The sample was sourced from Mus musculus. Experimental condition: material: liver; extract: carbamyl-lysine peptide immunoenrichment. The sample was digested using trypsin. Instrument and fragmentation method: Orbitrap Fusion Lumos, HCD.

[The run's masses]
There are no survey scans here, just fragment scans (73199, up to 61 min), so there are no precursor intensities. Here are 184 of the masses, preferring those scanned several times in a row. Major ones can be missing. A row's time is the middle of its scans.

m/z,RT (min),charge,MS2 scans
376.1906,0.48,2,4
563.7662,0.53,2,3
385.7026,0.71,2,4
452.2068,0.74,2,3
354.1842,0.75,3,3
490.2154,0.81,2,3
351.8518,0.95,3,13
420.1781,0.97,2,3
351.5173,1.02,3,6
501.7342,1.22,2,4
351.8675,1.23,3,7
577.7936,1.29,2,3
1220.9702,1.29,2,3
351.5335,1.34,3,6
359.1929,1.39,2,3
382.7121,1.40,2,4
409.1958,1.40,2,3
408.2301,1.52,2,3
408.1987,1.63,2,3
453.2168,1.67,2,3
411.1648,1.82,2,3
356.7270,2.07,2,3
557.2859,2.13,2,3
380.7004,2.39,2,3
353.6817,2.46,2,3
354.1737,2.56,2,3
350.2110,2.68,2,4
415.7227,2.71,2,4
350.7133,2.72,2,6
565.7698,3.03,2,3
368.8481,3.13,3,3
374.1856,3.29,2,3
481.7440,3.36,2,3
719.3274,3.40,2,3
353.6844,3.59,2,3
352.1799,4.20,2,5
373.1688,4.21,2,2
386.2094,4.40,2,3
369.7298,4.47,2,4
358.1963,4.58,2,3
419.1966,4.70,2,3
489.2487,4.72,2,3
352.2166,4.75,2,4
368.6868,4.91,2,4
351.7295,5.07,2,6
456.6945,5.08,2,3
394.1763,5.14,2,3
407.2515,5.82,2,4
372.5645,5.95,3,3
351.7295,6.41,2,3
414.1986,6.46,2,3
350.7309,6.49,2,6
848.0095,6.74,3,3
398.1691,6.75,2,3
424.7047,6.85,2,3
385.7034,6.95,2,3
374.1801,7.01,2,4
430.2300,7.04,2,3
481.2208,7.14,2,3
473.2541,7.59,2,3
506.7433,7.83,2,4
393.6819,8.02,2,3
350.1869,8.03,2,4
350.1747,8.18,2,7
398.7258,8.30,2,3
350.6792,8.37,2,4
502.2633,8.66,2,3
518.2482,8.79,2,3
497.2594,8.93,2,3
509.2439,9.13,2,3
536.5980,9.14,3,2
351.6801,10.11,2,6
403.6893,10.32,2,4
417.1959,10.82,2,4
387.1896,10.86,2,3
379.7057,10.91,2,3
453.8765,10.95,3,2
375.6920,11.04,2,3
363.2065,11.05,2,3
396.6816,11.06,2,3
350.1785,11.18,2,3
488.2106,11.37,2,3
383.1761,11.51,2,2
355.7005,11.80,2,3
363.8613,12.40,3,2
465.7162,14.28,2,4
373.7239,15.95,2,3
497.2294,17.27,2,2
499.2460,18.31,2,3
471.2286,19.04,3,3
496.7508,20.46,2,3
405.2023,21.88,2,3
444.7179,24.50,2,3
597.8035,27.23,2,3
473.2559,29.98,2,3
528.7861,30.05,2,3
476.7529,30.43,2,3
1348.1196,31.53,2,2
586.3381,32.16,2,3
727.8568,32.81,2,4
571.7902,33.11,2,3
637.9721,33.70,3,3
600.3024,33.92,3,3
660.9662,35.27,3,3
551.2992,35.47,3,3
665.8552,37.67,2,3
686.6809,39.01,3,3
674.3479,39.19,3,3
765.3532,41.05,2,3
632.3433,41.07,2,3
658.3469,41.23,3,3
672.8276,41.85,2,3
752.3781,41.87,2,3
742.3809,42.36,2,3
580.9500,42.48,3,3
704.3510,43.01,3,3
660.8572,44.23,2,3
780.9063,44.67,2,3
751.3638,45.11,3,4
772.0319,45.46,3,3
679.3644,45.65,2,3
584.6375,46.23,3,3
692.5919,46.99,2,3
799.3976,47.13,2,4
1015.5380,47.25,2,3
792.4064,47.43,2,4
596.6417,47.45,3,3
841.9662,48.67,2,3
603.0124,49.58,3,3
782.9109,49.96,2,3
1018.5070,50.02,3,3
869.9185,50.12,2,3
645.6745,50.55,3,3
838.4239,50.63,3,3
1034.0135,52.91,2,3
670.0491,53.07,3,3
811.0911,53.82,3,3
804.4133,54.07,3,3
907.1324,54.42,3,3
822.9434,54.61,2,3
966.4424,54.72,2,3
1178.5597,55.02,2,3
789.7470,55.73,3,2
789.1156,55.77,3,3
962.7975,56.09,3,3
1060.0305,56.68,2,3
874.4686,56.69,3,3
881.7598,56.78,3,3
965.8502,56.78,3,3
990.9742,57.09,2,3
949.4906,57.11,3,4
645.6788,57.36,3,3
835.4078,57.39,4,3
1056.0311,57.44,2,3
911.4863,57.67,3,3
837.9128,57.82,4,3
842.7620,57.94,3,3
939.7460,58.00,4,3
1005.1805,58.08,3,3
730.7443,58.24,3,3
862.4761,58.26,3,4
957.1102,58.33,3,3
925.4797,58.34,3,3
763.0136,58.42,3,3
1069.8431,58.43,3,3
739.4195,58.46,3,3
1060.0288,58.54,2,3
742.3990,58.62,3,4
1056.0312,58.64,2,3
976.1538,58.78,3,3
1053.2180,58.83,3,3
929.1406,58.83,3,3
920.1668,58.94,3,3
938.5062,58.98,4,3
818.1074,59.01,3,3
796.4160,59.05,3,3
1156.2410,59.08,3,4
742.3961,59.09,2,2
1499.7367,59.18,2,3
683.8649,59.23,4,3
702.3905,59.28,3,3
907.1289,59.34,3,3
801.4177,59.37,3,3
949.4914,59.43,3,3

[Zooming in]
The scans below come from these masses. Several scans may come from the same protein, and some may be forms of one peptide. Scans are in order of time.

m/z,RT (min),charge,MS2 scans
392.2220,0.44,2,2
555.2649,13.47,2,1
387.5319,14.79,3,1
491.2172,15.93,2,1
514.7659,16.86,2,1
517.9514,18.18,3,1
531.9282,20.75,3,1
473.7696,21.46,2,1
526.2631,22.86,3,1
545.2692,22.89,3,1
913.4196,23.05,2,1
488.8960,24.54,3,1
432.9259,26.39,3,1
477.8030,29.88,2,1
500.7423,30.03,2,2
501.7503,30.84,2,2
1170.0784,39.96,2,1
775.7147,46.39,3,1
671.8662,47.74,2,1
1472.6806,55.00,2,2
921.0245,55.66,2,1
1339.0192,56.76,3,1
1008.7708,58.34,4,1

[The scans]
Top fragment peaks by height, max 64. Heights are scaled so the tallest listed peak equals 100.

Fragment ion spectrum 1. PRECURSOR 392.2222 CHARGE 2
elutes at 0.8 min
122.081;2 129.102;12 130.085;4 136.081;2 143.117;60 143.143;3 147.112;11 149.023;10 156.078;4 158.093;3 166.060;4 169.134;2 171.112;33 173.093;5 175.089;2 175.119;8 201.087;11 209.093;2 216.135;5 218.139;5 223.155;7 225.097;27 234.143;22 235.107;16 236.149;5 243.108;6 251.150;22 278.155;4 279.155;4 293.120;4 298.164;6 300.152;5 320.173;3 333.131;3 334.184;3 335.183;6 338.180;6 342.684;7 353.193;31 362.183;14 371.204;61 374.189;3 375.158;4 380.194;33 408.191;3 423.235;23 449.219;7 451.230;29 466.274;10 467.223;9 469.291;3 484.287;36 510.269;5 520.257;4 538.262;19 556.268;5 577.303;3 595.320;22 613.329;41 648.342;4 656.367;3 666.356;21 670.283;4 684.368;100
First choice: VAELHSK
Est. probability: 99%
Ion assignments:
| m/z | ion |
|---|---|
| 129.10 | y1-H2O |
| 130.09 | y1-NH3 |
| 143.12 | a2 |
| 147.11 | y1 |
| 171.11 | b2 |
| 173.09 | internal-AE-CO |
| 201.09 | internal-AE |
| 216.14 | y2-H2O |
| 223.16 | internal-LH-CO |
| 225.10 | internal-HS |
| 234.14 | y2 |
| 251.15 | internal-LH |
| 298.16 | y5-H2O^2+ |
| 300.15 | b3 |
| 320.17 | internal-LHS-H2O |
| 338.18 | internal-LHS |
| 342.68 | y6^2+ |
| 353.19 | y3-H2O |
| 362.18 | internal-ELH-H2O |
| 371.20 | y3 |
| 380.19 | internal-ELH |
| 451.23 | internal-AELH |
| 466.27 | y4-H2O |
| 467.22 | internal-ELHS |
| 484.29 | y4 |
| 595.32 | y5-H2O |
| 613.33 | y5 |
| 666.36 | y6-H2O |
| 684.37 | y6 |

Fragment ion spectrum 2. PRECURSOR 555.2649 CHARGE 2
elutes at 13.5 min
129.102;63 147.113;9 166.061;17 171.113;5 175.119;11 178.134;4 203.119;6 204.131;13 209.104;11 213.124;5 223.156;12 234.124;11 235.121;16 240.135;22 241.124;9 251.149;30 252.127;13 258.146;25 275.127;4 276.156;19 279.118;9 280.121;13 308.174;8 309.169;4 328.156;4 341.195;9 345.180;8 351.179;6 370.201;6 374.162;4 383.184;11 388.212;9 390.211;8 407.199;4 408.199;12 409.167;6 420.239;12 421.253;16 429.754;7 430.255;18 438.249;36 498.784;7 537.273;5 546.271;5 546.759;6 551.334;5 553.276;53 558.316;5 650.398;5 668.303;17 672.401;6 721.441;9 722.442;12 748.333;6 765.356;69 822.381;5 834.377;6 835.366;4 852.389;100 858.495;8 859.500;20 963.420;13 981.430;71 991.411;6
First choice: KESPDYSQR
Est. probability: 99%
Ion assignments:
| m/z | ion |
|---|---|
| 175.12 | y1 |
| 240.14 | b2-H2O |
| 258.15 | b2 |
| 345.18 | b3 |
| 383.18 | y6^2+ |
| 390.21 | y3 |
| 546.76 | precursor-NH3^2+ |
| 553.28 | y4 |
| 668.30 | y5 |
| 748.33 | y6-NH3 |
| 765.36 | y6 |
| 834.38 | y7-H2O |
| 835.37 | y7-NH3 |
| 852.39 | y7 |
| 963.42 | y8-H2O |
| 981.43 | y8 |

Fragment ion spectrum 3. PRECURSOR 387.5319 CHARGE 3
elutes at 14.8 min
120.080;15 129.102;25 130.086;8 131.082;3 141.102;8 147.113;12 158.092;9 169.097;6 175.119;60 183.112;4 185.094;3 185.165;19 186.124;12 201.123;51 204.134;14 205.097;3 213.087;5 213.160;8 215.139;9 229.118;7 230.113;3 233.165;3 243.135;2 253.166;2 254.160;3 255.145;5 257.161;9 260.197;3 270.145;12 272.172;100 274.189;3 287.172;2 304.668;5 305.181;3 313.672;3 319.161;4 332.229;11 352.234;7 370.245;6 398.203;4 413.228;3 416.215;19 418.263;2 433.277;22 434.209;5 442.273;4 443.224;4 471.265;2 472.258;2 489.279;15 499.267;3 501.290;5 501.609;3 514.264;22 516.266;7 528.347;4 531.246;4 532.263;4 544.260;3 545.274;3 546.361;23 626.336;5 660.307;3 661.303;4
First choice: KFGSDHTGVGR
Est. probability: 85%
Next best: another sequence or form (prob. 15%)
Ion assignments:
| m/z | ion |
|---|---|
| 120.08 | Imm-F |
| 158.09 | y1-NH3 |
| 175.12 | y1 |
| 304.67 | y6-H2O^2+ |
| 313.67 | y6^2+ |
| 434.21 | y9-H2O^2+ |
| 471.27 | y5-H2O |
| 472.26 | y5-NH3 |
| 489.28 | y5 |
| 626.34 | y6 |

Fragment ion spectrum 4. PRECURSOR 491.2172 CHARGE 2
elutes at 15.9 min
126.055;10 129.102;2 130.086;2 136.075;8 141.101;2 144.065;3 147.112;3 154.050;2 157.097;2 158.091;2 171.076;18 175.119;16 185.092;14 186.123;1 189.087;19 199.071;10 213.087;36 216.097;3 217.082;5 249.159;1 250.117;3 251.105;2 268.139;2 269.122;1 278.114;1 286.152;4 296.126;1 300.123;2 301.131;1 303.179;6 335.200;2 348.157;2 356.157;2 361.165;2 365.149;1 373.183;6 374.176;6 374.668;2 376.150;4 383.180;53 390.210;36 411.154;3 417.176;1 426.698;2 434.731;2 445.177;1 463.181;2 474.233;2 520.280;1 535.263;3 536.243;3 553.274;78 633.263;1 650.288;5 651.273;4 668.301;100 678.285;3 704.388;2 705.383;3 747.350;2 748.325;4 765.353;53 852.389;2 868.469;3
Against scan 2, this peptide measures about 128.10 Da lighter. Recurring here: that scan's y1, y3, y4, y5, y6, y6^2+ and y7. Shifted by that mass: that scan's b3 to 217.08 (b2 here).
First choice: ESPDYSQR
Est. probability: 99%
Ion assignments:
| m/z | ion |
|---|---|
| 136.08 | Imm-Y |
| 157.10 | internal-SP-CO |
| 158.09 | y1-NH3 |
| 175.12 | y1 |
| 185.09 | internal-SP |
| 189.09 | a2 |
| 199.07 | b2-H2O |
| 213.09 | internal-PD |
| 216.10 | internal-SQ |
| 217.08 | b2 |
| 251.11 | internal-YS |
| 286.15 | y2-NH3 |
| 296.13 | b3-H2O |
| 303.18 | y2 |
| 373.18 | y3-NH3 |
| 374.18 | y6-H2O^2+ |
| 374.67 | y6-NH3^2+ |
| 376.15 | internal-PDY |
| 383.18 | y6^2+ |
| 390.21 | y3 |
| 411.15 | b4-H2O |
| 426.70 | y7^2+ |
| 463.18 | internal-SPDY |
| 535.26 | y4-H2O |
| 536.24 | y4-NH3 |
| 553.27 | y4 |
| 650.29 | y5-H2O |
| 651.27 | y5-NH3 |
| 668.30 | y5 |
| 747.35 | y6-H2O |
| 748.33 | y6-NH3 |
| 765.35 | y6 |
| 852.39 | y7 |

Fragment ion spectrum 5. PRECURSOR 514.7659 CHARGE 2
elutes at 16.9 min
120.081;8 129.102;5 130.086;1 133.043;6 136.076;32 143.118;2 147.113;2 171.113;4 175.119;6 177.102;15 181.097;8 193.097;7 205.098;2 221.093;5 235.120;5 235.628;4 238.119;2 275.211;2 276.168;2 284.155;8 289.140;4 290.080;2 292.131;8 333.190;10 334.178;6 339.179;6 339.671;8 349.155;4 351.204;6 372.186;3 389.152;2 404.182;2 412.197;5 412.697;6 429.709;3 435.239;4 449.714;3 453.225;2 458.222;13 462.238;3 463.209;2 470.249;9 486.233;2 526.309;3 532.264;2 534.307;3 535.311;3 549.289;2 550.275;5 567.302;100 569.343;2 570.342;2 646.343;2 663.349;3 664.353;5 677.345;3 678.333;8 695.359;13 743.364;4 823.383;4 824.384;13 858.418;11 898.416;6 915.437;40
First choice: IGYQPHGTR
Est. probability: 99%
Ion assignments:
| m/z | ion |
|---|---|
| 136.08 | Imm-Y |
| 143.12 | a2 |
| 171.11 | b2 |
| 175.12 | y1 |
| 193.10 | internal-GY-CO |
| 221.09 | internal-GY |
| 235.12 | internal-PH |
| 235.63 | y4^2+ |
| 276.17 | y2 |
| 284.16 | y5^2+ |
| 292.13 | internal-YQ |
| 333.19 | y3 |
| 334.18 | b3 |
| 339.18 | y6-H2O^2+ |
| 339.67 | b6-H2O^2+ |
| 349.16 | internal-GYQ |
| 429.71 | y7^2+ |
| 449.71 | y8-NH3^2+ |
| 453.23 | y4-NH3 |
| 458.22 | y8^2+ |
| 462.24 | b4 |
| 470.25 | y4 |
| 549.29 | y5-H2O |
| 550.28 | y5-NH3 |
| 567.30 | y5 |
| 677.35 | y6-H2O |
| 678.33 | b6-H2O |
| 695.36 | y6 |
| 858.42 | y7 |
| 898.42 | y8-NH3 |
| 915.44 | y8 |

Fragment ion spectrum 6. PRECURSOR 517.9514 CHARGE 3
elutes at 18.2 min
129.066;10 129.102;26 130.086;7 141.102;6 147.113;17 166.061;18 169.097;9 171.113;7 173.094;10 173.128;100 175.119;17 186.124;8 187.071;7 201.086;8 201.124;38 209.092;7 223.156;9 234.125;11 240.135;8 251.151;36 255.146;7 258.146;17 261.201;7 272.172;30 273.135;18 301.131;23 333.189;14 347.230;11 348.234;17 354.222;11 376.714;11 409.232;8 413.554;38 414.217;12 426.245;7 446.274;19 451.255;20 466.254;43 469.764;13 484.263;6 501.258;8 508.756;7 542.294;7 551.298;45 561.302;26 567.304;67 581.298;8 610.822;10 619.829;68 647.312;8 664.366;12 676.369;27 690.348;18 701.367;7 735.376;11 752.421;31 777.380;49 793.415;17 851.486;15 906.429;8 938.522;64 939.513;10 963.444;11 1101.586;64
First choice: TVIHYSVK[+57.0215]TGHPR
Est. probability: 90%
Ion assignments:
| m/z | ion |
|---|---|
| 173.13 | a2 |
| 175.12 | y1 |
| 201.12 | b2 |
| 223.16 | internal-IH-CO |
| 251.15 | internal-IH |
| 255.15 | y2-NH3 |
| 272.17 | y2 |
| 273.14 | internal-HY-CO |
| 301.13 | internal-HY |
| 376.71 | y6^2+ |
| 409.23 | y3 |
| 413.55 | y10^3+ |
| 414.22 | internal-IHY |
| 426.25 | y7^2+ |
| 466.25 | y4 |
| 469.76 | y8^2+ |
| 542.29 | y9-H2O^2+ |
| 551.30 | y9^2+ |
| 567.30 | y5 |
| 610.82 | y10-H2O^2+ |
| 619.83 | y10^2+ |
| 676.37 | y11^2+ |
| 701.37 | b6 |
| 752.42 | y6 |
| 851.49 | y7 |
| 938.52 | y8 |
| 1101.59 | y9 |

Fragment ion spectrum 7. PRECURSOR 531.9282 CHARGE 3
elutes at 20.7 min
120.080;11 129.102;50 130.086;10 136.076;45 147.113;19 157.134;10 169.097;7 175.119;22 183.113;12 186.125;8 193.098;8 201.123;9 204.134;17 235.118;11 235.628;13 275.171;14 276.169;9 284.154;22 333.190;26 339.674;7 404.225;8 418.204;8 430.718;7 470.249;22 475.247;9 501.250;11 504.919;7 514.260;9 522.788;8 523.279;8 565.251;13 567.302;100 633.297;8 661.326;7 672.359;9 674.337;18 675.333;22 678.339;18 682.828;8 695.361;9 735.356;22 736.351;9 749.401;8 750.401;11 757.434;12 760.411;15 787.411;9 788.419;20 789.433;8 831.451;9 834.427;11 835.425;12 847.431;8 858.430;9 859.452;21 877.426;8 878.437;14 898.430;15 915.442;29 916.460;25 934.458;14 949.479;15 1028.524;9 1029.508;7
First choice: KGTM[+15.9949]MIGYQPHGTR via the M+1 peak
Est. probability: 50%
Next best: KGTMM[+15.9949]IGYQPHGTR via the M+1 peak (prob. 45%)
Positional isomers that this scan does not fully resolve.
Ion assignments (first sequence):
| m/z | ion |
|---|---|
| 136.08 | Imm-Y |
| 169.10 | b2-NH3 |
| 175.12 | y1 |
| 186.13 | b2 |
| 235.12 | internal-PH |
| 235.63 | y4^2+ |
| 276.17 | y2 |
| 284.15 | y5^2+ |
| 333.19 | y3 |
| 339.67 | b6^2+ |
| 470.25 | y4 |
| 501.25 | b5-CH4SO |
| 565.25 | b5 |
| 567.30 | y5 |
| 678.34 | b6 |
| 695.36 | y6 |
| 735.36 | b7 |
| 834.43 | b8-CH4SO |
| 835.43 | b8-CH4SO iso1 |
| 858.43 | y7 |
| 898.43 | b8 |
| 915.44 | y8 |
| 1028.52 | y9 |

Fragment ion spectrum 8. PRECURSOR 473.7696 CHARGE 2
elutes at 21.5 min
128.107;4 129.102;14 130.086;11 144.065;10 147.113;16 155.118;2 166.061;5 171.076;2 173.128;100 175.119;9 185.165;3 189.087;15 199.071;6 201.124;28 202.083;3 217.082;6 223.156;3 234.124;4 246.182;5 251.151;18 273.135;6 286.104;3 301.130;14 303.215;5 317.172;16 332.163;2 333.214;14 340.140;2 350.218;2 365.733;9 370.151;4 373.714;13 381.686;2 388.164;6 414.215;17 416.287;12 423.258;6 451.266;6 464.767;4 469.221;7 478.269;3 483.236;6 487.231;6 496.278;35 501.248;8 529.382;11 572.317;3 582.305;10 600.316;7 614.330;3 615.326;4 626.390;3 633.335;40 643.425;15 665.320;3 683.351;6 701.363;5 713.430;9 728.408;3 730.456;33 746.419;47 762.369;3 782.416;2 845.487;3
Against scan 6, the neutral mass is about 605.31 Da lighter. Recurring here: that scan's b2 and b6. Moved by the same mass, divided by the ion's charge: that scan's y6 to 147.11 (y1 here), y7 to 246.18 (y2 here), y8 to 333.21 (y3 here), y9 to 496.28 (y4 here), y10^2+ to 317.17 (y5^2+ here).
First choice: TVIHYSVK
Est. probability: 99%
Ion assignments:
| m/z | ion |
|---|---|
| 129.10 | y1-H2O |
| 130.09 | y1-NH3 |
| 147.11 | y1 |
| 173.13 | a2 |
| 201.12 | b2 |
| 223.16 | internal-IH-CO |
| 246.18 | y2 |
| 251.15 | internal-IH |
| 273.14 | internal-HY-CO |
| 301.13 | internal-HY |
| 317.17 | y5^2+ |
| 333.21 | y3 |
| 350.22 | internal-VIH |
| 370.15 | internal-HYS-H2O |
| 373.71 | y6^2+ |
| 388.16 | internal-HYS |
| 414.22 | internal-IHY |
| 451.27 | b4 |
| 464.77 | precursor-H2O^2+ |
| 478.27 | y4-H2O |
| 487.23 | internal-HYSV |
| 496.28 | y4 |
| 501.25 | internal-IHYS |
| 614.33 | b5 |
| 615.33 | y5-H2O |
| 633.34 | y5 |
| 683.35 | b6-H2O |
| 701.36 | b6 |
| 728.41 | y6-H2O |
| 746.42 | y6 |
| 782.42 | b7-H2O |
| 845.49 | y7 |

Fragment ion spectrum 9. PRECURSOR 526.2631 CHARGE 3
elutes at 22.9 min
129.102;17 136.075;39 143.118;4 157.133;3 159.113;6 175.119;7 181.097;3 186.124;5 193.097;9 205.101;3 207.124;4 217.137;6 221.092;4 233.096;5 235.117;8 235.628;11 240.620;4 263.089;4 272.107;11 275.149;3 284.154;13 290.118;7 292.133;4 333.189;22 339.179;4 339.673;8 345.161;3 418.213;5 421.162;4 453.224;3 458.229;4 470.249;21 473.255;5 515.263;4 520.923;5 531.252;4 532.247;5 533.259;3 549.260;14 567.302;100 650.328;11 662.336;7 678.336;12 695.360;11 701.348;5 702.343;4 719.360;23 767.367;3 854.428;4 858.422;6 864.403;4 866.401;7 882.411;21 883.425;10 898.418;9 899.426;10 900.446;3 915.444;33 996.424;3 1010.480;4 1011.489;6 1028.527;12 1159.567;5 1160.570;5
Compared with scan 5, this peptide measures about 548.25 Da heavier. The peaks in common include that scan's y4, y4^2+, y5, y5^2+, y6, y7, y8 and y8^2+. Moved by the same mass: scan 5's b2 to 719.36 (b7 here), b4 to 1010.48 (b9 here).
First choice: KGTMMIGYQPHGTR
Est. probability: 99%
Ion assignments:
| m/z | ion |
|---|---|
| 136.08 | Imm-Y |
| 175.12 | y1 |
| 186.12 | b2 |
| 193.10 | internal-GY-CO |
| 205.10 | internal-TM-CO |
| 207.12 | internal-PH-CO |
| 221.09 | internal-GY |
| 233.10 | internal-TM |
| 235.12 | internal-PH |
| 235.63 | y4^2+ |
| 263.09 | internal-MM |
| 272.11 | internal-GTM-H2O |
| 275.15 | y5-H2O^2+ |
| 284.15 | y5^2+ |
| 290.12 | internal-GTM |
| 333.19 | y3 |
| 339.18 | y6-H2O^2+ |
| 339.67 | y6-NH3^2+ |
| 418.21 | b4 |
| 453.22 | y4-NH3 |
| 458.23 | y8^2+ |
| 470.25 | y4 |
| 567.30 | y5 |
| 662.34 | b6 |
| 678.34 | y6-NH3 |
| 695.36 | y6 |
| 701.35 | b7-H2O |
| 719.36 | b7 |
| 858.42 | y7 |
| 898.42 | y8-NH3 |
| 899.43 | y8-NH3 iso1 |
| 915.44 | y8 |
| 1010.48 | b9 |
| 1028.53 | y9 |
| 1159.57 | y10 |
| 1160.57 | y10 iso1 |

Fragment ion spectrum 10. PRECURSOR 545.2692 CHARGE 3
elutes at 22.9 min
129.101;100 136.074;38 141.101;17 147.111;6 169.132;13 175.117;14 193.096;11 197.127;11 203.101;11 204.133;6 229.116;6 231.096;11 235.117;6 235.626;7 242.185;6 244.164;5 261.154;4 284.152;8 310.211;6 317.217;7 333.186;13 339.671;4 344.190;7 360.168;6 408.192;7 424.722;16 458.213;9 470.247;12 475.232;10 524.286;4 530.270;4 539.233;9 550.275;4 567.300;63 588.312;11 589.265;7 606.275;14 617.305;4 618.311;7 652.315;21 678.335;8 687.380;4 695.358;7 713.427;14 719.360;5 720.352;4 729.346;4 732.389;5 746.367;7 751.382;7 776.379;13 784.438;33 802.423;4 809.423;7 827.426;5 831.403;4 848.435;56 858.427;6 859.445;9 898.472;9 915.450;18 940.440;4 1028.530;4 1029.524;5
Compared with scan 9, the neutral mass is about 57.02 Da heavier. The peaks in common include that scan's y4, y4^2+, y5, y5^2+, y6, y7, y8 and y9. Shifted by that mass: that scan's b4 to 475.23, b6 to 719.36, b7 to 776.38.
First choice: K[+57.0215]GTMMIGYQPHGTR
Est. probability: 55%
Next best: KGTM[+57.0215]MIGYQPHGTR (prob. 10%); another sequence or form (prob. 35%)
Positional isomers that this scan does not fully resolve.
Ion assignments (first sequence):
| m/z | ion |
|---|---|
| 136.07 | Imm-Y |
| 175.12 | y1 |
| 229.12 | b4-H2O^2+ |
| 235.63 | y4^2+ |
| 284.15 | y5^2+ |
| 333.19 | y3 |
| 339.67 | y6-NH3^2+ |
| 344.19 | b3 |
| 458.21 | b4-NH3 |
| 470.25 | y4 |
| 475.23 | b4 |
| 550.28 | y5-NH3 |
| 567.30 | y5 |
| 606.28 | b5 |
| 678.34 | y6-NH3 |
| 695.36 | y6 |
| 719.36 | b6 |
| 776.38 | b7 |
| 858.43 | y7 |
| 915.45 | y8 |
| 1028.53 | y9 |

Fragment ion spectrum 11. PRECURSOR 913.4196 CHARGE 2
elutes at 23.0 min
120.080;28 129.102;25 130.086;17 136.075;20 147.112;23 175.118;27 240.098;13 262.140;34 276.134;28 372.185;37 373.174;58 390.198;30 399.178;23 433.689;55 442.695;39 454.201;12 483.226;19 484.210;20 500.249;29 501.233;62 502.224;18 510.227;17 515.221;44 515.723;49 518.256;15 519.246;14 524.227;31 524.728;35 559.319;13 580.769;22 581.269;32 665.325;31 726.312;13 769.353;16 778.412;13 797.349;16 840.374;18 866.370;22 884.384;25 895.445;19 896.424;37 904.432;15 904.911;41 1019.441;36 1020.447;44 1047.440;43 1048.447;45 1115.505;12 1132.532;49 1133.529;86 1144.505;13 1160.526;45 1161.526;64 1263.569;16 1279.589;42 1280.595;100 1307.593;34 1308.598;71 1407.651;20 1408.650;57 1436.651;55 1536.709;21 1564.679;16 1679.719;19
First choice: RC[+57.0215]HGSQASYLFQQDK via the M+1 peak
Est. probability: 45%
Next best: RC[+57.0215]HGSQASYLFQ[+0.9840]QDK (prob. 35%); another sequence or form (prob. 20%)
Either deamidation, or the instrument picked a heavier isotope.
Ion assignments (first sequence):
| m/z | ion |
|---|---|
| 120.08 | Imm-F |
| 129.10 | y1-H2O |
| 130.09 | y1-NH3 |
| 136.08 | Imm-Y |
| 147.11 | y1 |
| 262.14 | y2 |
| 276.13 | internal-FQ |
| 372.19 | y3-H2O |
| 373.17 | y3-NH3 |
| 390.20 | y3 |
| 399.18 | b7^2+ |
| 433.69 | b8-H2O^2+ |
| 442.70 | b8^2+ |
| 454.20 | b3 |
| 500.25 | y4-H2O |
| 501.23 | y4-NH3 |
| 515.22 | b9-H2O^2+ |
| 515.72 | b9-H2O^2+ iso1 |
| 518.26 | y4 |
| 524.23 | b9^2+ |
| 524.73 | b9^2+ iso1 |
| 580.77 | b10^2+ |
| 581.27 | b10^2+ iso1 |
| 665.33 | y5 |
| 726.31 | b6 |
| 769.35 | a7 |
| 778.41 | y6 |
| 797.35 | b7 |
| 866.37 | b8-H2O |
| 884.38 | b8 |
| 1047.44 | b9 |
| 1048.45 | b9 iso1 |
| 1132.53 | a10 |
| 1133.53 | a10 iso1 |
| 1160.53 | b10 |
| 1161.53 | b10 iso1 |
| 1307.59 | b11 |
| 1308.60 | b11 iso1 |

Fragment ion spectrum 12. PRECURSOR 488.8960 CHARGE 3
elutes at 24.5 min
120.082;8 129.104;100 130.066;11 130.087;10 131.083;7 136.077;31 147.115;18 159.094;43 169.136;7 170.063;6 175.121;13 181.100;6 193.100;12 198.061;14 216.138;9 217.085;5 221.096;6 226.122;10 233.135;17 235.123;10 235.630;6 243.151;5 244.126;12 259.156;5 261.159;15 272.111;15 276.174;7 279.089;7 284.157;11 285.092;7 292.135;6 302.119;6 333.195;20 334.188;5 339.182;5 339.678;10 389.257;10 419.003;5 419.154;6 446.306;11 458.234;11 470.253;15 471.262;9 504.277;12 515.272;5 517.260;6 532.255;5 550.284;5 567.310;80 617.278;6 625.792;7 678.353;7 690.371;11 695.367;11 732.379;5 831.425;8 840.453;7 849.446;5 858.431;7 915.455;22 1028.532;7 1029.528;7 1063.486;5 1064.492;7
Against scan 9, the neutral mass is about 112.10 Da lighter. Shared peaks include scan 9's y4^2+, y5, y5^2+, y6, y7, y8, y8^2+ and y9.
First choice: GTMM[+15.9949]IGYQPHGTR
Est. probability: 90%
Next best: GTM[+15.9949]MIGYQPHGTR (prob. 5%)
Positional isomers that this scan does not fully resolve.
Ion assignments (first sequence):
| m/z | ion |
|---|---|
| 131.08 | a2 |
| 136.08 | Imm-Y |
| 175.12 | y1 |
| 235.63 | y4^2+ |
| 272.11 | b3-H2O |
| 284.16 | y5^2+ |
| 333.20 | y3 |
| 339.18 | y6-H2O^2+ |
| 339.68 | y6-NH3^2+ |
| 458.23 | y8^2+ |
| 470.25 | y4 |
| 550.28 | y5-NH3 |
| 567.31 | y5 |
| 695.37 | y6 |
| 858.43 | y7 |
| 915.46 | y8 |
| 1028.53 | y9 |
| 1029.53 | y9 iso1 |

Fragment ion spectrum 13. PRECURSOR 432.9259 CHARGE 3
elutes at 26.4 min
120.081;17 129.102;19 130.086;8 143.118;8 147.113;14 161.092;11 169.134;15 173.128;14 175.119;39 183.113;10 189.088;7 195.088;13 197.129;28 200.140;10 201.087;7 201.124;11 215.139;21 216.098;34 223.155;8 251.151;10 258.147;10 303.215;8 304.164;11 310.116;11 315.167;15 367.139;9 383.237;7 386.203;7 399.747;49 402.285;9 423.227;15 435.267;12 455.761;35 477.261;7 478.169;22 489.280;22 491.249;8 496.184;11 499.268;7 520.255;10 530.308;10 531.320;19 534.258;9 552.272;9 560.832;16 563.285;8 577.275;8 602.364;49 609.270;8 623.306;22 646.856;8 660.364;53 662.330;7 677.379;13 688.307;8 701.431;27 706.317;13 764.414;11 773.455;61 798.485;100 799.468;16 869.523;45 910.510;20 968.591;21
First choice: LSQVAPVLK[+57.0215]ER
Est. probability: 75%
Next best: another sequence or form (prob. 25%)
Ion assignments:
| m/z | ion |
|---|---|
| 173.13 | a2 |
| 175.12 | y1 |
| 183.11 | b2-H2O |
| 201.12 | b2 |
| 304.16 | y2 |
| 315.17 | internal-SQV |
| 386.20 | internal-SQVA |
| 399.75 | y6^2+ |
| 435.27 | y7^2+ |
| 489.28 | y3 |
| 602.36 | y4 |
| 701.43 | y5 |
| 798.49 | y6 |
| 869.52 | y7 |
| 968.59 | y8 |

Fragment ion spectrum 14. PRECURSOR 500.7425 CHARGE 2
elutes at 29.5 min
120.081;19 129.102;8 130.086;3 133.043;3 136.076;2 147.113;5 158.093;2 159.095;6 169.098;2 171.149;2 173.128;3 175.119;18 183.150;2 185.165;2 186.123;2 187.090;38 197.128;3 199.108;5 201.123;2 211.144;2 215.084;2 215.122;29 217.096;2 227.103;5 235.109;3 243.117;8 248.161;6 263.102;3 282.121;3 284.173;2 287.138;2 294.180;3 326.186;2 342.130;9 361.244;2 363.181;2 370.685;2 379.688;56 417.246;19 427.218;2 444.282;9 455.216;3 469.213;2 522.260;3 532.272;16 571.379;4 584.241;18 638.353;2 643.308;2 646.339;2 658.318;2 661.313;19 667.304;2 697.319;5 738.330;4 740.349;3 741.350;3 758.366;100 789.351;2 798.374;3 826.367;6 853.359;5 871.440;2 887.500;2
First choice: unassigned

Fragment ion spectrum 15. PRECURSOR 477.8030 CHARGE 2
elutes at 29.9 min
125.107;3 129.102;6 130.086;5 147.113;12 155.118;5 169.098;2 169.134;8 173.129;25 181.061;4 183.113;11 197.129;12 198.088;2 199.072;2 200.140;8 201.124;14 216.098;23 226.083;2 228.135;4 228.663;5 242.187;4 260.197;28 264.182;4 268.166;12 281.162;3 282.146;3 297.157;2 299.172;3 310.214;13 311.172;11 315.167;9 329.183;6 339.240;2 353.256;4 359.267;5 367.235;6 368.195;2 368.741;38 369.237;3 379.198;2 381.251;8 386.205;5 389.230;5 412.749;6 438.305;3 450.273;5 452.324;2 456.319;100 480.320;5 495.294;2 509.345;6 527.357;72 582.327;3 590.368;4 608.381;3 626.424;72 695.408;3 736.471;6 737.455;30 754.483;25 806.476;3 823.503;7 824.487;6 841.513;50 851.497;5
First choice: LSQVAPVLK
Est. probability: 99%
Ion assignments:
| m/z | ion |
|---|---|
| 129.10 | y1-H2O |
| 130.09 | y1-NH3 |
| 147.11 | y1 |
| 169.10 | internal-AP |
| 169.13 | internal-PV-CO |
| 173.13 | a2 |
| 183.11 | b2-H2O |
| 197.13 | internal-PV |
| 198.09 | internal-SQ-H2O |
| 200.14 | internal-QV-CO |
| 201.12 | b2 |
| 216.10 | internal-SQ |
| 228.14 | internal-QV |
| 228.66 | y4^2+ |
| 242.19 | y2-H2O |
| 260.20 | y2 |
| 264.18 | y5^2+ |
| 268.17 | internal-VAP |
| 297.16 | internal-SQV-H2O |
| 299.17 | internal-QVA |
| 310.21 | internal-PVL |
| 311.17 | b3-H2O |
| 315.17 | internal-SQV |
| 329.18 | b3 |
| 359.27 | y3 |
| 367.24 | internal-VAPV |
| 369.24 | y7-NH3^2+ |
| 381.25 | internal-APVL |
| 386.21 | internal-SQVA |
| 412.75 | y8-NH3^2+ |
| 438.31 | y4-H2O |
| 456.32 | y4 |
| 527.36 | y5 |
| 626.42 | y6 |
| 695.41 | b7 |
| 737.46 | y7-NH3 |
| 754.48 | y7 |
| 823.50 | y8-H2O |
| 824.49 | y8-NH3 |
| 841.51 | y8 |

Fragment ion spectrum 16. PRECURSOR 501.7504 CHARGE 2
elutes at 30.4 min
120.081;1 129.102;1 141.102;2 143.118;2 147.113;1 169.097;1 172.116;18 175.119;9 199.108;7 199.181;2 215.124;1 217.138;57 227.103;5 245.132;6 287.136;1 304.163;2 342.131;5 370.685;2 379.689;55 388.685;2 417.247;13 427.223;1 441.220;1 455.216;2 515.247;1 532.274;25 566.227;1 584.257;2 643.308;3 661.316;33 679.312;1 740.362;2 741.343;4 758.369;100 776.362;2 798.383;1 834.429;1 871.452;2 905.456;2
First choice: MIPEDLER
Est. probability: 99%
Ion assignments:
| m/z | ion |
|---|---|
| 175.12 | y1 |
| 199.11 | internal-PE-CO |
| 217.14 | a2 |
| 227.10 | internal-PE |
| 245.13 | b2 |
| 287.14 | y2-NH3 |
| 304.16 | y2 |
| 342.13 | internal-PED |
| 370.69 | y6-H2O^2+ |
| 379.69 | y6^2+ |
| 417.25 | y3 |
| 427.22 | y7-H2O^2+ |
| 455.22 | internal-IPED |
| 515.25 | y4-NH3 |
| 532.27 | y4 |
| 584.26 | internal-PEDLE |
| 643.31 | y5-H2O |
| 661.32 | y5 |
| 740.36 | y6-H2O |
| 741.34 | y6-NH3 |
| 758.37 | y6 |
| 871.45 | y7 |

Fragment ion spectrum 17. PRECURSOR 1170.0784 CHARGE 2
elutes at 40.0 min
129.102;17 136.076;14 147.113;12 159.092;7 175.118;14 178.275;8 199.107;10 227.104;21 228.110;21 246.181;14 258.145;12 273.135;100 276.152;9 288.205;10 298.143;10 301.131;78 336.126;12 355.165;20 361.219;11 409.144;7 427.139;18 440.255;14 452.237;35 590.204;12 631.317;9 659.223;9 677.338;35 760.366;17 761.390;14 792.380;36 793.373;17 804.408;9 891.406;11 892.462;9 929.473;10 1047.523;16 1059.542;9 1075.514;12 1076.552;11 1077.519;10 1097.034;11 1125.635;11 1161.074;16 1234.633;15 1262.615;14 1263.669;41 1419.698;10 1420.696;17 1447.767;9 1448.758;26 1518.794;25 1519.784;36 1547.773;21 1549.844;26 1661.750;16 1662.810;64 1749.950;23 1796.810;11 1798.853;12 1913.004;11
First choice: EC[+57.0215]HYSITK[+57.0215]GAAFLGLGTDSVR
Est. probability: 40%
Next best: another sequence or form (prob. 60%)
Ion assignments:
| m/z | ion |
|---|---|
| 136.08 | Imm-Y |
| 175.12 | y1 |
| 361.22 | y3 |
| 427.14 | b3 |
| 590.20 | b4 |
| 659.22 | b5-H2O |
| 804.41 | y8 |
| 1097.03 | y20-NH3^2+ |
| 1161.07 | precursor-H2O^2+ |
| 1263.67 | y13 |
| 1549.84 | y15 |
| 1749.95 | y17 |
| 1913.00 | y18 |

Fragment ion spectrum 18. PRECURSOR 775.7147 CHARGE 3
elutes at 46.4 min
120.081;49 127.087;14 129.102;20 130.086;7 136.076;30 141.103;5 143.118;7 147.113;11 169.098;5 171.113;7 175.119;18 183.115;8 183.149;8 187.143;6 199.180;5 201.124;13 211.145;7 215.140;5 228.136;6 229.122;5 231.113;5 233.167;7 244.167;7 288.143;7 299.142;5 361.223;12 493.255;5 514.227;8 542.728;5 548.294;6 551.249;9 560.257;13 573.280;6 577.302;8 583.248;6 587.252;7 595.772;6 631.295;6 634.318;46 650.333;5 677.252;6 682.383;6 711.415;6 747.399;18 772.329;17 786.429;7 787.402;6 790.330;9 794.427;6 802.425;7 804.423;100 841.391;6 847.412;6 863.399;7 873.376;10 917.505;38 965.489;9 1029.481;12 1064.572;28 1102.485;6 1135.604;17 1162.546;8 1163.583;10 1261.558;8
First choice: EC[+57.0215]HYSITK[+43.0058]GAAFLGLGTDSVR
Est. probability: 90%
Ion assignments:
| m/z | ion |
|---|---|
| 120.08 | Imm-F |
| 136.08 | Imm-Y |
| 143.12 | internal-LG-CO |
| 171.11 | internal-LG |
| 175.12 | y1 |
| 183.12 | internal-SI-H2O |
| 187.14 | internal-IT-CO |
| 201.12 | internal-SI |
| 215.14 | internal-IT |
| 228.14 | internal-GLG |
| 361.22 | y3 |
| 551.25 | b9-H2O^2+ |
| 560.26 | b9^2+ |
| 577.30 | y5 |
| 587.25 | b10-NH3^2+ |
| 595.77 | b10^2+ |
| 631.30 | b11^2+ |
| 634.32 | y6 |
| 747.40 | y7 |
| 787.40 | y8-NH3 |
| 790.33 | b6 |
| 804.42 | y8 |
| 917.51 | y9 |
| 1064.57 | y10 |
| 1135.60 | y11 |
| 1261.56 | b11 |

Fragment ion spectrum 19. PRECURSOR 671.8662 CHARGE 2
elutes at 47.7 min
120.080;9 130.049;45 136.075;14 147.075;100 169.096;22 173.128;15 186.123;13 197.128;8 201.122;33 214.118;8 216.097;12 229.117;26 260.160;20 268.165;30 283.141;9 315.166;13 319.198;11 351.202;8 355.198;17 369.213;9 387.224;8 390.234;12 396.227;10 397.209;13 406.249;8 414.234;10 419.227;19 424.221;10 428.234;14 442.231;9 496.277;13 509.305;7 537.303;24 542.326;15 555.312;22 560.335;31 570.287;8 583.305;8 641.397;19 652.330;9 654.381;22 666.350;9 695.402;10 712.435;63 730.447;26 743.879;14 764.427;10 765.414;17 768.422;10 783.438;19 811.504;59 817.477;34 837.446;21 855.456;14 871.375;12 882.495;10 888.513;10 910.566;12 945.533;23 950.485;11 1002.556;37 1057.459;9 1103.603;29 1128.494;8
First choice: VEPAVSSIVNSIQ
Est. probability: 99%
Ion assignments:
| m/z | ion |
|---|---|
| 130.05 | y1-NH3 |
| 147.08 | y1 |
| 201.12 | a2 |
| 229.12 | b2 |
| 260.16 | y2 |
| 268.17 | internal-PAV |
| 315.17 | internal-NSI |
| 355.20 | internal-PAVS |
| 369.21 | a4 |
| 387.22 | internal-VSSI |
| 397.21 | b4 |
| 414.23 | internal-SIVN |
| 442.23 | internal-PAVSS |
| 496.28 | b5 |
| 555.31 | a6 |
| 583.31 | b6 |
| 652.33 | b7-H2O |
| 765.41 | b8-H2O |
| 783.44 | b8 |
| 882.50 | b9 |

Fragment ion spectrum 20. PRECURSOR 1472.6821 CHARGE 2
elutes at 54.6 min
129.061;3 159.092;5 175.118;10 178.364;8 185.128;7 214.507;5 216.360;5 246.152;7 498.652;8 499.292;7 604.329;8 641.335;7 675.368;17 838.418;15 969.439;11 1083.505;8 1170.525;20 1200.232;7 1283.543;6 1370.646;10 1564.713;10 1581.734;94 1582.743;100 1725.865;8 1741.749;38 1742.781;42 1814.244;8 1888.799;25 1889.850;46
First choice: ALVGWNSGDGVFC[+57.0215]PGGSISNMYAMNLAR
Est. probability: 90%
Ion assignments:
| m/z | ion |
|---|---|
| 159.09 | Imm-W |
| 175.12 | y1 |
| 185.13 | b2 |
| 246.15 | y2 |
| 604.33 | y5 |
| 641.34 | b6 |
| 675.37 | y6 |
| 838.42 | y7 |
| 969.44 | y8 |
| 1083.51 | y9 |
| 1170.53 | y10 |
| 1370.65 | y12 |
| 1564.71 | y15-NH3 |
| 1581.73 | y15 |
| 1582.74 | y15 iso1 |
| 1741.75 | y16 |
| 1888.80 | y17 |

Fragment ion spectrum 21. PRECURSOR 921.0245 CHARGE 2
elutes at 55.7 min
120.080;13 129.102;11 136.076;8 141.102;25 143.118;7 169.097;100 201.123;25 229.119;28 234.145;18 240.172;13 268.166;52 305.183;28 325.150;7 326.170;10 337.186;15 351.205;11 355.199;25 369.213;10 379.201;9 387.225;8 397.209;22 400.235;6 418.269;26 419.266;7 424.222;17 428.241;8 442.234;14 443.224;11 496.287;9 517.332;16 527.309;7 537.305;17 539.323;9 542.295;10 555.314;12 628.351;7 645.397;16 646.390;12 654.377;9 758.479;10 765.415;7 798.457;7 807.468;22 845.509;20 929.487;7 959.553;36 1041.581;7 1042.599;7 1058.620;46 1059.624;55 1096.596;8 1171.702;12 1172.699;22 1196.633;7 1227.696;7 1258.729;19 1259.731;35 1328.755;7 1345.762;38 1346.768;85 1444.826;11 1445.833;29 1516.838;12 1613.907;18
Compared with scan 19, this peptide measures about 498.32 Da heavier. Recurring here: scan 19's b2 and b4. Moved by the same mass: that scan's y1 to 645.40 (y6 here), y2 to 758.48 (y7 here).
First choice: VEPAVSSIVNSIQVLASK
Est. probability: 99%
Ion assignments:
| m/z | ion |
|---|---|
| 129.10 | y1-H2O |
| 201.12 | a2 |
| 229.12 | b2 |
| 234.15 | y2 |
| 268.17 | internal-PAV |
| 305.18 | y3 |
| 326.17 | b3 |
| 355.20 | internal-PAVS |
| 369.21 | a4 |
| 379.20 | b4-H2O |
| 387.23 | internal-VSSI |
| 397.21 | b4 |
| 418.27 | y4 |
| 443.22 | internal-NSIQ |
| 517.33 | y5 |
| 555.31 | internal-PAVSSI |
| 645.40 | y6 |
| 758.48 | y7 |
| 765.42 | b8-H2O |
| 798.46 | y16-NH3^2+ |
| 845.51 | y8 |
| 959.55 | y9 |
| 1041.58 | y10-NH3 |
| 1058.62 | y10 |
| 1059.62 | y10 iso1 |
| 1171.70 | y11 |
| 1196.63 | b12 |
| 1258.73 | y12 |
| 1328.76 | y13-NH3 |
| 1345.76 | y13 |
| 1444.83 | y14 |

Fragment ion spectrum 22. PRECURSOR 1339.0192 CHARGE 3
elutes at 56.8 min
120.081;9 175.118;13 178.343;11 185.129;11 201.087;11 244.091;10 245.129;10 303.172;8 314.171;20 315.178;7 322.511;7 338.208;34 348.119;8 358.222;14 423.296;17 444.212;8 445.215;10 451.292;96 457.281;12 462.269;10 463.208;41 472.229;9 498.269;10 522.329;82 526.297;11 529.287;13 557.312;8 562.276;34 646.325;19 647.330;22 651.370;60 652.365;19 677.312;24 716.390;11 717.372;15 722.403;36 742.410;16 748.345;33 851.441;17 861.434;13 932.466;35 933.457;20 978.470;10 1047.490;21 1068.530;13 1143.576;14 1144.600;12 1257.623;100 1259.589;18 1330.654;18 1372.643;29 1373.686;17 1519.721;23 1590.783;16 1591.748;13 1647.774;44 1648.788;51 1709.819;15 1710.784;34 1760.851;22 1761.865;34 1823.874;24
First choice: [-17.0265]-QIILAEAEGSVPFLVSATSGTTVLGAFDPLDAIADVC[+57.0215]QR
Est. probability: 99%
Ion assignments:
| m/z | ion |
|---|---|
| 120.08 | Imm-F |
| 175.12 | y1 |
| 185.13 | internal-LA |
| 201.09 | internal-AE |
| 245.13 | internal-PF |
| 303.17 | y2 |
| 314.17 | internal-LAE |
| 338.21 | b3 |
| 423.30 | a4 |
| 451.29 | b4 |
| 457.28 | internal-VPFL |
| 463.21 | y3 |
| 522.33 | b5 |
| 562.28 | y4 |
| 651.37 | b6 |
| 677.31 | y5 |
| 722.40 | b7 |
| 748.35 | y6 |
| 851.44 | b8 |
| 861.43 | y7 |
| 932.47 | y8 |
| 978.47 | b10-NH3 |
| 1047.49 | y9 |
| 1257.62 | y11 |
| 1330.65 | y26-NH3^2+ |
| 1372.64 | y12 |
| 1519.72 | y13 |
| 1590.78 | y14 |
| 1647.77 | y15 |
| 1648.79 | y15 iso1 |
| 1760.85 | y16 |
| 1761.87 | y16 iso1 |

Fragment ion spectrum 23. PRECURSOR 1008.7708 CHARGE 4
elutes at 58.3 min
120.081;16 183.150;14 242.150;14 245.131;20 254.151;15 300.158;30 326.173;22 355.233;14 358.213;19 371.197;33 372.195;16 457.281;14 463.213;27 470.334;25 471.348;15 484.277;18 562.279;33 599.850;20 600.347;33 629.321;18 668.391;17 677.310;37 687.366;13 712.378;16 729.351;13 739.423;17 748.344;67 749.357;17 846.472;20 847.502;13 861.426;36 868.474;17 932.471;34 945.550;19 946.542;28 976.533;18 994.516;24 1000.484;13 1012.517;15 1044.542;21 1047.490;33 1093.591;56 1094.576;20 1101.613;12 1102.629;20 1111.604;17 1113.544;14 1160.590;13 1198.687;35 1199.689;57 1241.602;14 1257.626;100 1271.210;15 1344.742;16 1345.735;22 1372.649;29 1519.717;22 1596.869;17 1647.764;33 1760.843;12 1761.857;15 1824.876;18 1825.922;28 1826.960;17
Against scan 22, the neutral mass is about 17.02 Da heavier. Recurring here: scan 22's y7, y8, y9, y11, y12, y13, y15 and y16. Shifted by that mass: that scan's b3 to 355.23, b6 to 668.39, b7 to 739.42, b8 to 868.47.
First choice: QIILAEAEGSVPFLVSATSGTTVLGAFDPLDAIADVC[+57.0215]QR
Est. probability: 98%
Ion assignments:
| m/z | ion |
|---|---|
| 120.08 | Imm-F |
| 242.15 | b2 |
| 245.13 | internal-PF |
| 326.17 | internal-DPL |
| 355.23 | b3 |
| 358.21 | internal-PFL |
| 457.28 | internal-VPFL |
| 463.21 | y3 |
| 562.28 | y4 |
| 629.32 | y11^2+ |
| 668.39 | b6 |
| 677.31 | y5 |
| 739.42 | b7 |
| 748.34 | y6 |
| 861.43 | y7 |
| 868.47 | b8 |
| 932.47 | y8 |
| 994.52 | b10-H2O |
| 1012.52 | b10 |
| 1047.49 | y9 |
| 1093.59 | b11-H2O |
| 1094.58 | b11-NH3 |
| 1111.60 | b11 |
| 1160.59 | y10 |
| 1257.63 | y11 |
| 1372.65 | y12 |
| 1519.72 | y13 |
| 1647.76 | y15 |
| 1760.84 | y16 |
| 1761.86 | y16 iso1 |
| 1826.96 | b18 |
Likely also present: ADIALVELLYHVEELDPGVVDNFPLLK (3+, m/z 1007.87): b3 300.16, y4 470.33, b5 484.28, y7 846.47, b10 1101.61, y11 1198.69

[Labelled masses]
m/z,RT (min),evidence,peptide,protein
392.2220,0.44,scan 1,VAELHSK,Rrbp1
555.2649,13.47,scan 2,KESPDYSQR,Csad
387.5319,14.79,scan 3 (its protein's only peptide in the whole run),KFGSDHTGVGR,Shfl (rests on one peptide)
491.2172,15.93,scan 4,ESPDYSQR,Csad
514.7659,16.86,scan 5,IGYQPHGTR,Csad
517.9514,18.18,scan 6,TVIHYSVK[+57.0215]TGHPR,Csad
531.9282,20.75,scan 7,KGTM[+15.9949]MIGYQPHGTR via the M+1 peak (site uncertain),Csad
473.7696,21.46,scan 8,TVIHYSVK,Csad
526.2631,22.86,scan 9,KGTMMIGYQPHGTR,Csad
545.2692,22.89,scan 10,K[+57.0215]GTMMIGYQPHGTR (uncertain),"Csad, if the peptide is right"
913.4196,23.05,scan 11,RC[+57.0215]HGSQASYLFQQDK via the M+1 peak (only a guess),"Csad, if the peptide is right"
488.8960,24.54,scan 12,GTMM[+15.9949]IGYQPHGTR (site uncertain),Csad
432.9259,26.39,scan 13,LSQVAPVLK[+57.0215]ER (uncertain),"Csad, if the peptide is right"
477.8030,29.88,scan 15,LSQVAPVLK,Csad
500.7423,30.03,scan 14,not assigned,-
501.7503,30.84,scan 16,MIPEDLER,Csad
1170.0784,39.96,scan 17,EC[+57.0215]HYSITK[+57.0215]GAAFLGLGTDSVR (only a guess),"Csad, if the peptide is right"
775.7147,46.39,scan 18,EC[+57.0215]HYSITK[+43.0058]GAAFLGLGTDSVR,Csad
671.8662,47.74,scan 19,VEPAVSSIVNSIQ,Rrbp1
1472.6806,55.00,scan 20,ALVGWNSGDGVFC[+57.0215]PGGSISNMYAMNLAR,Csad
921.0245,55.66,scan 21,VEPAVSSIVNSIQVLASK,Rrbp1
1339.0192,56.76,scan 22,[-17.0265]-QIILAEAEGSVPFLVSATSGTTVLGAFDPLDAIADVC[+57.0215]QR,Csad
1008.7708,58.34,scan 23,QIILAEAEGSVPFLVSATSGTTVLGAFDPLDAIADVC[+57.0215]QR,Csad

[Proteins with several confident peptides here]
- Scans 1, 19 and 21: 3 peptides of Ribosome-binding protein 1 (Rrbp1, Q99PL5). These scans cover residues 149-166 and 1118-1124 of its 1605 residues.
- Scans 2, 4, 5, 6, 7, 8, 9, 12, 15, 16, 18, 20, 22 and 23: 12 peptides of Cysteine sulfinic acid decarboxylase (Csad, Q9DBE0). These scans cover residues 76-88, 137-164, 189-209, 219-265, 425-442 and 448-461 of its 493 residues. Scans 10, 11, 13 and 17 may belong here too.